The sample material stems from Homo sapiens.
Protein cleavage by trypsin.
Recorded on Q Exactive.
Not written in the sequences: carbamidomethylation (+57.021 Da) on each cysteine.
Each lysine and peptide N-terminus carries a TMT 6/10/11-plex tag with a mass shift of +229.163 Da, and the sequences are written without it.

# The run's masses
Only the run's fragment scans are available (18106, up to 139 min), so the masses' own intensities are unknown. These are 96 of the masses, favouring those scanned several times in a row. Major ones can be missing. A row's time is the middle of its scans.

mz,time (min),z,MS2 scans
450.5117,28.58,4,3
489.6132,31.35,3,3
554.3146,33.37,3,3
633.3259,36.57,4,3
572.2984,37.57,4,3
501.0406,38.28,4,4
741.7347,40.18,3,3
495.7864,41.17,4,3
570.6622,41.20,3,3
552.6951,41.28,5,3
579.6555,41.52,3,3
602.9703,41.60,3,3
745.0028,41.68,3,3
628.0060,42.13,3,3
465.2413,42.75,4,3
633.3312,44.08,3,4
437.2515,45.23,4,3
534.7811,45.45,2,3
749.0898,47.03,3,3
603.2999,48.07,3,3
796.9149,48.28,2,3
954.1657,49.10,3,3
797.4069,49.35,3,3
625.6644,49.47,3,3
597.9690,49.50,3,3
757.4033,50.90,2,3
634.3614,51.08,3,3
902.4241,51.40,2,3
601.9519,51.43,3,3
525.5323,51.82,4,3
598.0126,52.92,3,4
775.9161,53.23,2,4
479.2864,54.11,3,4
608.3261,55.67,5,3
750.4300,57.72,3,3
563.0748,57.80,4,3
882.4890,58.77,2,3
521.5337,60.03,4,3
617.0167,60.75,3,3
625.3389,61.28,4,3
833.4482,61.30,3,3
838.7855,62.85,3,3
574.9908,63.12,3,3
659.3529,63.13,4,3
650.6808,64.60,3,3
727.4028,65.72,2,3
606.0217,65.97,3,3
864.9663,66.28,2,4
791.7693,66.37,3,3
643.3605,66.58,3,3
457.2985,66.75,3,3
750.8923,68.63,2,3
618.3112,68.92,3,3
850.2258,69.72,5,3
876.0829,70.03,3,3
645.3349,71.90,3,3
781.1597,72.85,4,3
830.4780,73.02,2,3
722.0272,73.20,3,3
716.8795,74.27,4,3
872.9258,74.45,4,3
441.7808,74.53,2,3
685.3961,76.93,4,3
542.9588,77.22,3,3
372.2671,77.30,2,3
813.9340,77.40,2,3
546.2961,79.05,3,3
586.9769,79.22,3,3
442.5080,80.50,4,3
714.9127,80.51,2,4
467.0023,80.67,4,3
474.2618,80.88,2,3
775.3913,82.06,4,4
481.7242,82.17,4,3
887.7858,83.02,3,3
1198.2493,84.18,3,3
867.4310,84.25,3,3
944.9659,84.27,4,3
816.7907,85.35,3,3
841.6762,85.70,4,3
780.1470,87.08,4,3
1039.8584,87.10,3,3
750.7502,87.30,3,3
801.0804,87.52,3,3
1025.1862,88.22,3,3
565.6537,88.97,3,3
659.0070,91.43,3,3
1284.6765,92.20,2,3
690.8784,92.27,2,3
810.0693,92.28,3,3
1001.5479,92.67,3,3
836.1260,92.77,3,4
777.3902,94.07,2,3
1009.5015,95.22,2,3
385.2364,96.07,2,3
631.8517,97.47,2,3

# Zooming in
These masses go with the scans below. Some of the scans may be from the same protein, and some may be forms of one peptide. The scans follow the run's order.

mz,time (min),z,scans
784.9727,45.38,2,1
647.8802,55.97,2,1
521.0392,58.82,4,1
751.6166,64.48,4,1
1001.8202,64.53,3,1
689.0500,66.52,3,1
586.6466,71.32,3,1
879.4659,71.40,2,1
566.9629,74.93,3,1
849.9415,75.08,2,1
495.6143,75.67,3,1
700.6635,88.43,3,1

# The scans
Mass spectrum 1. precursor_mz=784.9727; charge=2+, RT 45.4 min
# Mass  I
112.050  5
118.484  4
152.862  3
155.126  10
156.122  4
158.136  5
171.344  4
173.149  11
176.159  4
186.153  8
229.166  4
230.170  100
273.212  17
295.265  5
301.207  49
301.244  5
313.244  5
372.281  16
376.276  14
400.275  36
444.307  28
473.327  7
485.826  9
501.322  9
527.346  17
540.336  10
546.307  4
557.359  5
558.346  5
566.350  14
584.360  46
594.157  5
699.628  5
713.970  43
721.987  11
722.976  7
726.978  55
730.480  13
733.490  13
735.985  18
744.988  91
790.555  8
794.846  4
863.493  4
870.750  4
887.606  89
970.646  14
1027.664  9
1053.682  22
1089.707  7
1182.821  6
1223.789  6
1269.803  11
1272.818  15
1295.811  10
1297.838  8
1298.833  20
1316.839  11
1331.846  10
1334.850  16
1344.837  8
Candidate sequences: {"AVTT(+79.97)PGKK": "high"}
From: Nucleolin (NCL, P19338)
Assignments: 230.17 (whole tag) | 273.21 (a1) | 301.21 (b1) | 372.28 (a2) | 376.28 (y1) | 400.28 (b2) | 444.31 (y4(2+)) | 473.33 (a3) | 485.83 (y5-H3PO4(2+)) | 501.32 (b3) | 584.36 (b4-H3PO4) | 735.99 (prec-H3PO4(2+)) | 790.56 (y3) | 887.61 (y4) | 970.65 (y5-H3PO4)

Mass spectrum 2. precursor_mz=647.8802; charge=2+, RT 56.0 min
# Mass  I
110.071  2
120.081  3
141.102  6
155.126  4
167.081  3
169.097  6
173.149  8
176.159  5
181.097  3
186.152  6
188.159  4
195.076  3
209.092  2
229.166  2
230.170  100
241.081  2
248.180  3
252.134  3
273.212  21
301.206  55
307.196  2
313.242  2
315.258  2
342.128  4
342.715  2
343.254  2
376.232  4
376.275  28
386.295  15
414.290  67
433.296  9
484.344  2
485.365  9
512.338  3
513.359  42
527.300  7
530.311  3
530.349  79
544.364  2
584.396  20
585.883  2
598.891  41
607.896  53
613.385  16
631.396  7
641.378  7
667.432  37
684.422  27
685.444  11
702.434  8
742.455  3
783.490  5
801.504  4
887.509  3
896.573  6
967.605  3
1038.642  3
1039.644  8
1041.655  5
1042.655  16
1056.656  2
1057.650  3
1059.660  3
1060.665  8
Candidate sequences: {"ALVAT(+79.97)PGK": "high"}
From: Nucleolin (NCL, P19338)
Assignments: 230.17 (whole tag) | 273.21 (a1) | 301.21 (b1) | 307.20 (y4-H3PO4(2+)) | 342.72 (y5-H3PO4(2+)) | 376.28 (y1) | 386.30 (a2) | 414.29 (b2) | 433.30 (y2) | 485.37 (a3) | 512.34 (y3-H2O) | 513.36 (b3) | 530.35 (y3) | 584.40 (b4) | 598.89 (prec-H3PO4(2+)) | 613.39 (y4-H3PO4) | 667.43 (b5-H3PO4) | 684.42 (y5-H3PO4) | 783.49 (y6-H3PO4) | 896.57 (y7-H3PO4)

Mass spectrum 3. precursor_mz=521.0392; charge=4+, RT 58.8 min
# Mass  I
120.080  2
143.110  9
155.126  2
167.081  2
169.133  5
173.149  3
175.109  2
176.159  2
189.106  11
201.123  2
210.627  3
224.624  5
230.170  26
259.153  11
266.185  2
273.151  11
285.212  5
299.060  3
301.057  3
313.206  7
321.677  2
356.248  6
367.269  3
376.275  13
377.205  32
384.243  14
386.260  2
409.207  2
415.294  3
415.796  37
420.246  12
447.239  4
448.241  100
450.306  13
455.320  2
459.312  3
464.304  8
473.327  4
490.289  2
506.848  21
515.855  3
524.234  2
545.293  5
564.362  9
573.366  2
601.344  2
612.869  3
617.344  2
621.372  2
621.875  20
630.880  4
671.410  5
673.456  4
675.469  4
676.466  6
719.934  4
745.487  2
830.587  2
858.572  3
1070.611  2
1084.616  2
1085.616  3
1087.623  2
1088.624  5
Candidate sequences: {"M(+15.99)APPVDDLS(+79.97)PKK": "high"}
From: PHD finger protein 3 (PHF3, Q92576)
Assignments: 230.17 (whole tag) | 367.27 (y2(2+)) | 376.28 (y1) | 377.21 (b1) | 384.24 (b2-CH4SO) | 409.21 (internal-PPVD) | 415.80 (y3(2+)) | 420.25 (a2) | 448.24 (b2) | 450.31 (y4-H3PO4(2+)) | 490.29 (y4-H2O(2+)) | 506.85 (y5-H3PO4(2+)) | 524.23 (internal-PPVDD) | 545.29 (b3) | 564.36 (y6-H3PO4(2+)) | 621.88 (y7-H3PO4(2+)) | 671.41 (y8-H3PO4(2+)) | 719.93 (y9-H3PO4(2+)) | 830.59 (y3)

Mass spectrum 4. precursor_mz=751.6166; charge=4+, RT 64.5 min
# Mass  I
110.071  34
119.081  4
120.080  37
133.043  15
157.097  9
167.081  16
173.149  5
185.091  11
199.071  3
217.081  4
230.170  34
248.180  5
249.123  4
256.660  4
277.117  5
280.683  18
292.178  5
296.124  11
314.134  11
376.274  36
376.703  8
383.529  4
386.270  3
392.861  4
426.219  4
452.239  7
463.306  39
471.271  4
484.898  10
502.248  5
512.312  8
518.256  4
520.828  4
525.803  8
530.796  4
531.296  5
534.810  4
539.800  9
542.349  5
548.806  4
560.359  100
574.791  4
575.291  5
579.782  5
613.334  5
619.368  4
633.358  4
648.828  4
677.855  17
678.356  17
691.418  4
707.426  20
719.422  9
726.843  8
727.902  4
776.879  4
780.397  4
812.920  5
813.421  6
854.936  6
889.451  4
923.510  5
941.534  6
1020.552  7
Candidate sequences: {"RGS(+79.97)AVATSHFEVGNTCPSEFPSK": "high"}
From: PHD finger protein 3 (PHF3, Q92576)
Assignments: 110.07 (imm H) | 120.08 (imm F) | 133.04 (imm C(cam)) | 157.10 (internal-VG) | 167.08 (internal-PS-H2O) | 185.09 (internal-PS) | 199.07 (internal-SE-H2O) | 217.08 (internal-SE) | 230.17 (whole tag) | 249.12 (internal-FE-CO) | 256.66 (b3-H3PO4(2+)) | 277.12 (internal-FE) | 280.68 (y3(2+)) | 292.18 (b4-H3PO4(2+)) | 296.12 (internal-PSE-H2O) | 314.13 (internal-PSE) | 376.27 (y1) | 386.27 (b1) | 392.86 (b9(3+)) | 426.22 (b6(2+)) | 463.31 (y2) | 471.27 (b8-H3PO4(2+)) | 484.90 (b11(3+)) | 512.31 (b3-H3PO4) | 539.80 (b9-H3PO4(2+)) | 542.35 (y3-H2O) | 560.36 (y3) | 579.78 (b9-H2O(2+)) | 613.33 (b10-H3PO4(2+)) | 677.86 (b11-H3PO4(2+)) | 678.36 (b11-H3PO4(2+) isotope) | 707.43 (y4) | 726.84 (b11(2+)) | 780.40 (b5) | 812.92 (b14-H3PO4(2+)) | 813.42 (b14-H3PO4(2+) isotope) | 941.53 (b8-H3PO4) | 1020.55 (y7)

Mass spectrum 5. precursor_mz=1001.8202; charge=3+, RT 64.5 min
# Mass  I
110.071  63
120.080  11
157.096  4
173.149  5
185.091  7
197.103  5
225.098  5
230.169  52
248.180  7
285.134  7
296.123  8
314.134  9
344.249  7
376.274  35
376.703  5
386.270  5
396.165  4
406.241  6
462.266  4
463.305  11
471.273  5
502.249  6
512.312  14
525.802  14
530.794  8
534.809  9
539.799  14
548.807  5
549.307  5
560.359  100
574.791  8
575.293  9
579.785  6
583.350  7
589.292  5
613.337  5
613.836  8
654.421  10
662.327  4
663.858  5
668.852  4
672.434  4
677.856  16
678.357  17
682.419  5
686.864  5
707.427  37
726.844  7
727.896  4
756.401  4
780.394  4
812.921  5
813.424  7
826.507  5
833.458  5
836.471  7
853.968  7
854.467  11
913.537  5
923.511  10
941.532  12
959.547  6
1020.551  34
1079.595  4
The same neutral mass as scan 4, in a different charge state and at about the same time. The peaks in common include that scan's b1, b5, b11(2+), y1, y2, y3, y4 and y7.
Candidate sequences: {"RGS(+79.97)AVATSHFEVGNTCPSEFPSK": "fairly high"}
From: PHD finger protein 3 (PHF3, Q92576)
Assignments: 110.07 (imm H) | 120.08 (imm F) | 157.10 (internal-VG) | 185.09 (internal-PS) | 197.10 (internal-SH-CO) | 225.10 (internal-SH) | 230.17 (whole tag) | 285.13 (internal-HF) | 296.12 (internal-PSE-H2O) | 314.13 (internal-PSE) | 376.27 (y1) | 386.27 (b1) | 463.31 (y2) | 471.27 (b8-H3PO4(2+)) | 512.31 (b3-H3PO4) | 539.80 (b9-H3PO4(2+)) | 560.36 (y3) | 579.79 (b9-H2O(2+)) | 583.35 (b4-H3PO4) | 613.34 (b10-H3PO4(2+)) | 613.84 (b10-H3PO4(2+) isotope) | 662.33 (b10(2+)) | 677.86 (b11-H3PO4(2+)) | 678.36 (b11-H3PO4(2+) isotope) | 682.42 (b5-H3PO4) | 707.43 (y4) | 726.84 (b11(2+)) | 780.39 (b5) | 812.92 (b14-H3PO4(2+)) | 813.42 (b14-H3PO4(2+) isotope) | 836.47 (y5) | 941.53 (b8-H3PO4) | 1020.55 (y7)

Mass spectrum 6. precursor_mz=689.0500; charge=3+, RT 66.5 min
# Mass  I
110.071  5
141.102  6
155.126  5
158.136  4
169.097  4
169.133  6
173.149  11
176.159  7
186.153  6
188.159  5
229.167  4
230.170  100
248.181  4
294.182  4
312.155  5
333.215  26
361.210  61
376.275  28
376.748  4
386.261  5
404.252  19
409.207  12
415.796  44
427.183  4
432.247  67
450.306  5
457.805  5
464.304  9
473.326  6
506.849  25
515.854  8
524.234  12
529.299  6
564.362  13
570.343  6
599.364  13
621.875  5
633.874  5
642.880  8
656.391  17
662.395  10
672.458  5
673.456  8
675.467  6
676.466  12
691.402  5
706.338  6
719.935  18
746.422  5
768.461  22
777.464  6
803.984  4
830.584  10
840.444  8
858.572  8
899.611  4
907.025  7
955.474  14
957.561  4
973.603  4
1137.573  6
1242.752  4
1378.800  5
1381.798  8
Compared with scan 3, the neutral mass is about 16.00 Da lighter. The peaks in common include scan 3's y1, y3 and y3(2+). Shifted by that mass: scan 3's b1 to 361.21, b2 to 432.25, b3 to 529.30.
Candidate sequences: {"MAPPVDDLS(+79.97)PKK": "high"}
From: PHD finger protein 3 (PHF3, Q92576)
Assignments: 141.10 (internal-AP-CO) | 169.10 (internal-AP) | 230.17 (whole tag) | 294.18 (internal-PPV) | 312.16 (internal-PVD) | 333.22 (a1) | 361.21 (b1) | 376.28 (y1) | 404.25 (a2) | 409.21 (internal-PPVD) | 415.80 (y3(2+)) | 427.18 (internal-PVDD) | 432.25 (b2) | 450.31 (y4-H3PO4(2+)) | 506.85 (y5-H3PO4(2+)) | 524.23 (internal-PPVDD) | 529.30 (b3) | 564.36 (y6-H3PO4(2+)) | 621.88 (y7-H3PO4(2+)) | 656.39 (prec-H3PO4(3+)) | 719.94 (y9-H3PO4(2+)) | 768.46 (y10-H3PO4(2+)) | 803.98 (y11-H3PO4(2+)) | 830.58 (y3) | 840.44 (b6) | 899.61 (y4-H3PO4) | 955.47 (b7) | 1137.57 (b9-H3PO4) | 1242.75 (y7-H3PO4)

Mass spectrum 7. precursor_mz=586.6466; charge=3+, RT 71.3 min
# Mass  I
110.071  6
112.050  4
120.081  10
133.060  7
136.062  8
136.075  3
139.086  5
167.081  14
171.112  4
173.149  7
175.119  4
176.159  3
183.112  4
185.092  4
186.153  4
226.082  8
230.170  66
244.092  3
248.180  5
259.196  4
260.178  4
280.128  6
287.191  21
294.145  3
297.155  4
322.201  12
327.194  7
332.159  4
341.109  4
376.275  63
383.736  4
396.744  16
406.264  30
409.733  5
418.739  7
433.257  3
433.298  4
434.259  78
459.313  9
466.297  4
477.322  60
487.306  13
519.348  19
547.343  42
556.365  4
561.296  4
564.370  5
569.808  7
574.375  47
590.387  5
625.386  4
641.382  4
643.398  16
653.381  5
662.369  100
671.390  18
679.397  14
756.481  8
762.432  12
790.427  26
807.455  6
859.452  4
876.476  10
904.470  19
Candidate sequences: {"GFIDQNLS(+79.97)PTK": "high"}
From: Transcription factor Dp-2 (TFDP2, Q14188)
Assignments: 120.08 (imm F) | 230.17 (whole tag) | 244.09 (internal-DQ) | 259.20 (a1) | 287.19 (b1) | 322.20 (y4-H3PO4(2+)) | 376.28 (y1) | 406.26 (a2) | 434.26 (b2) | 459.31 (y2-H2O) | 477.32 (y2) | 519.35 (a3) | 547.34 (b3) | 556.37 (y3-H2O) | 574.38 (y3) | 643.40 (y4-H3PO4) | 662.37 (b4) | 756.48 (y5-H3PO4) | 762.43 (a5) | 790.43 (b5) | 876.48 (a6) | 904.47 (b6)

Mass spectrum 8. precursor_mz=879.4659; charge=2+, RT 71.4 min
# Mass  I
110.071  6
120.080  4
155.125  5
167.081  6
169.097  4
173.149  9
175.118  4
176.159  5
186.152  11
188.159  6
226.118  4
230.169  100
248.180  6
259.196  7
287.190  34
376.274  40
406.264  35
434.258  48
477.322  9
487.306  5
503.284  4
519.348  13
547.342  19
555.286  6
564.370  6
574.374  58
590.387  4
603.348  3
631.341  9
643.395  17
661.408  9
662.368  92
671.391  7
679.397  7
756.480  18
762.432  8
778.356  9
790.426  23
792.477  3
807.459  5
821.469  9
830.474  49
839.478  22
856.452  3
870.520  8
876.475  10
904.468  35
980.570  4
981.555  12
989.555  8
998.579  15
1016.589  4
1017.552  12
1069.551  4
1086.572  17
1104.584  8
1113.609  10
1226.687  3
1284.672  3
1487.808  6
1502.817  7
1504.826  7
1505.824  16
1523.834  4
The same neutral mass as scan 7, at another charge and at about the same time. Shared peaks include scan 7's b2, b3, b4, b5, b6, y1, y2 and y3.
Candidate sequences: {"GFIDQNLS(+79.97)PTK": "high"}
From: Transcription factor Dp-2 (TFDP2, Q14188)
Assignments: 120.08 (imm F) | 230.17 (whole tag) | 259.20 (a1) | 287.19 (b1) | 376.27 (y1) | 406.26 (a2) | 434.26 (b2) | 477.32 (y2) | 519.35 (a3) | 547.34 (b3) | 574.37 (y3) | 643.40 (y4-H3PO4) | 662.37 (b4) | 756.48 (y5-H3PO4) | 762.43 (a5) | 790.43 (b5) | 830.47 (prec-H3PO4(2+)) | 870.52 (y6-H3PO4) | 876.48 (a6) | 904.47 (b6) | 989.56 (a7) | 998.58 (y7-H3PO4) | 1017.55 (b7) | 1086.57 (b8-H3PO4) | 1113.61 (y8-H3PO4) | 1226.69 (y9-H3PO4) | 1284.67 (b10-H3PO4)

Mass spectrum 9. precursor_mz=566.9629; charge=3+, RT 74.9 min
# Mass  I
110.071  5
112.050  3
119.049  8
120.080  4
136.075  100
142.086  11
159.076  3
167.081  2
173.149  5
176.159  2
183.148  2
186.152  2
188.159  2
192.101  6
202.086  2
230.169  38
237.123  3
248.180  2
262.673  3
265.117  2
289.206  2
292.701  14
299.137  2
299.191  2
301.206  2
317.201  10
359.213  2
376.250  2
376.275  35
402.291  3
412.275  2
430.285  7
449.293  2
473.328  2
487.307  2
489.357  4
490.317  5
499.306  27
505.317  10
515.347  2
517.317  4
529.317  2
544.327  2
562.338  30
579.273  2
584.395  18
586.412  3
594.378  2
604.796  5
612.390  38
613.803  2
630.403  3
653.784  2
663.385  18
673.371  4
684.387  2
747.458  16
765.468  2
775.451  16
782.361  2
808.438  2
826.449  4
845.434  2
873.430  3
Candidate sequences: {"SIS(+79.97)LYYTGEK": "fairly high", "SISLY(+79.97)YTGEK": "very low"}
From: Nucleolin (NCL, P19338)
Assignments, taking the likeliest candidate: 136.08 (imm Y) | 159.08 (internal-TG) | 230.17 (whole tag) | 237.12 (internal-YT-CO) | 265.12 (internal-YT) | 289.21 (a1) | 317.20 (b1) | 376.28 (y1) | 402.29 (a2) | 412.28 (b2-H2O) | 430.29 (b2) | 487.31 (y2-H2O) | 499.31 (b3-H3PO4) | 505.32 (y2) | 544.33 (y3-H2O) | 562.34 (y3) | 579.27 (b3-H2O) | 612.39 (b4-H3PO4) | 663.39 (y4) | 775.45 (b5-H3PO4) | 808.44 (y5-H2O) | 826.45 (y5) | 845.43 (a5) | 873.43 (b5)

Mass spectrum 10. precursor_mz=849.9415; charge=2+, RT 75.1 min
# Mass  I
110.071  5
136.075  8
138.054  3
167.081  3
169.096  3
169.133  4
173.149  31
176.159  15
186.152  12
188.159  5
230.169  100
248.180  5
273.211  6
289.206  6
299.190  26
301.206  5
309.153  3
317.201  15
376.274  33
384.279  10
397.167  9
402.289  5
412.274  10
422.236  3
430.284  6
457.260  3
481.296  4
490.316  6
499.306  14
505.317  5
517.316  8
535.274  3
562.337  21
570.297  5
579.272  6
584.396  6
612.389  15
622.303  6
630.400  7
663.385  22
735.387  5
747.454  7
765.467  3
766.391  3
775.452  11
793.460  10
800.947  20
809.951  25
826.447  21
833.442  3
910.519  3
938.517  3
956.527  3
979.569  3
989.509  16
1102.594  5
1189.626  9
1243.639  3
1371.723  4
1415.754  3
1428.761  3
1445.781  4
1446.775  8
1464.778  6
The same neutral mass as scan 9, in a different charge state and at about the same time. A modification may sit on another residue here, which would move the fragments between the two sites. The peaks in common include that scan's y1, y2, y3, y4 and y5.
Candidate sequences: {"S(+79.97)ISLYYTGEK": "fairly high"}
From: Nucleolin (NCL, P19338)
Assignments: 136.08 (imm Y) | 230.17 (whole tag) | 376.27 (y1) | 397.17 (b1) | 412.27 (b2-H3PO4) | 499.31 (b3-H3PO4) | 505.32 (y2) | 562.34 (y3) | 579.27 (b3-H2O) | 612.39 (b4-H3PO4) | 663.39 (y4) | 775.45 (b5-H3PO4) | 800.95 (prec-H3PO4(2+)) | 826.45 (y5) | 938.52 (b6-H3PO4) | 989.51 (y6) | 1102.59 (y7) | 1189.63 (y8)

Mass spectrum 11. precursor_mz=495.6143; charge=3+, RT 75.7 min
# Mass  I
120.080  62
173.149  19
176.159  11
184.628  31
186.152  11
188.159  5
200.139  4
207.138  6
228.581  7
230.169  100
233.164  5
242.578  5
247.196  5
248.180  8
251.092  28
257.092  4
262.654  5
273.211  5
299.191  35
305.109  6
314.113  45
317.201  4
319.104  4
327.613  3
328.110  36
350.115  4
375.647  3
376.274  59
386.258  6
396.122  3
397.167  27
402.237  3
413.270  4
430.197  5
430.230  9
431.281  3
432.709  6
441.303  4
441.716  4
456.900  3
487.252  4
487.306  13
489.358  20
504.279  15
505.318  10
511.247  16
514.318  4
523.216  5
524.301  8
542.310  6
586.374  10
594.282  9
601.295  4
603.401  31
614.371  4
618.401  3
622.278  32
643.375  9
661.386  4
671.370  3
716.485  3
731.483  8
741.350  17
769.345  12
Candidate sequences: {"S(+79.97)PQFINLK": "high"}
From: PHD finger protein 3 (PHF3, Q92576)
Assignments: 120.08 (imm F) | 230.17 (whole tag) | 376.27 (y1) | 397.17 (b1) | 489.36 (y2) | 524.30 (b3-H3PO4) | 586.37 (y3-NH3) | 594.28 (a3) | 603.40 (y3) | 622.28 (b3) | 671.37 (b4-H3PO4) | 716.49 (y4) | 741.35 (a4) | 769.35 (b4)

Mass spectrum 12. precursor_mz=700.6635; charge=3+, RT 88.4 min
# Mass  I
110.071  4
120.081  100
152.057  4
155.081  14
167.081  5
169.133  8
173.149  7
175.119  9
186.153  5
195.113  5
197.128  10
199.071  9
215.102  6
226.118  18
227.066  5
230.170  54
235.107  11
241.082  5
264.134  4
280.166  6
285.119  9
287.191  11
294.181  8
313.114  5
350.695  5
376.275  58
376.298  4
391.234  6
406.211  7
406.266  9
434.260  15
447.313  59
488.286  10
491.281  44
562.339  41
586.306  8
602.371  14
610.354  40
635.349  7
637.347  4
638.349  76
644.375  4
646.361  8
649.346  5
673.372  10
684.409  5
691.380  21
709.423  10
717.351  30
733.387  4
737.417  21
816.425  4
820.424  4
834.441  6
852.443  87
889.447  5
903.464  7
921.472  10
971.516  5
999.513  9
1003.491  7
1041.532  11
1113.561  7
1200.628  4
Candidate sequences: {"GFGFVDFNS(+79.97)EEDAK": "high"}
From: Nucleolin (NCL, P19338)
Assignments: 120.08 (imm F) | 215.10 (internal-VD) | 230.17 (whole tag) | 287.19 (b1) | 376.28 (y1) | 406.27 (a2) | 434.26 (b2) | 447.31 (y2) | 491.28 (b3) | 562.34 (y3) | 610.35 (a4) | 638.35 (b4) | 673.37 (y4-H2O) | 691.38 (y4) | 709.42 (a5) | 737.42 (b5) | 820.42 (y5) | 834.44 (b6-H2O) | 852.44 (b6) | 889.45 (y6-H3PO4) | 971.52 (a7) | 999.51 (b7) | 1003.49 (y7-H3PO4) | 1113.56 (b8)

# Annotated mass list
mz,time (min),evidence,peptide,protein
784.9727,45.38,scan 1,AVTT(+79.97)PGKK,NCL
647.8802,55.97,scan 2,ALVAT(+79.97)PGK,NCL
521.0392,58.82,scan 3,M(+15.99)APPVDDLS(+79.97)PKK,PHF3
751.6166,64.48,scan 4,RGS(+79.97)AVATSHFEVGNTCPSEFPSK,PHF3
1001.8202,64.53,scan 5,RGS(+79.97)AVATSHFEVGNTCPSEFPSK,PHF3
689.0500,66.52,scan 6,MAPPVDDLS(+79.97)PKK,PHF3
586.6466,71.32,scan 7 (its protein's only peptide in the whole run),GFIDQNLS(+79.97)PTK,TFDP2 (rests on one peptide)
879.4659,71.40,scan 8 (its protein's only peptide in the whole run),GFIDQNLS(+79.97)PTK,TFDP2 (rests on one peptide)
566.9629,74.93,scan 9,SIS(+79.97)LYYTGEK (site uncertain),NCL
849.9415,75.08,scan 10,S(+79.97)ISLYYTGEK,NCL
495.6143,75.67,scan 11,S(+79.97)PQFINLK,PHF3
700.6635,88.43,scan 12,GFGFVDFNS(+79.97)EEDAK,NCL

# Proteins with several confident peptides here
- Scans 1, 2, 9, 10 and 12: 4 peptides of Nucleolin (NCL, P19338). These scans cover residues 103-110, 117-124, 458-467 and 611-624 of its 710 residues.
- Scans 3, 4, 5, 6 and 11: 3 peptides of PHD finger protein 3 (PHF3, Q92576). These scans cover residues 1125-1136, 1642-1649 and 1756-1778 of its 2039 residues.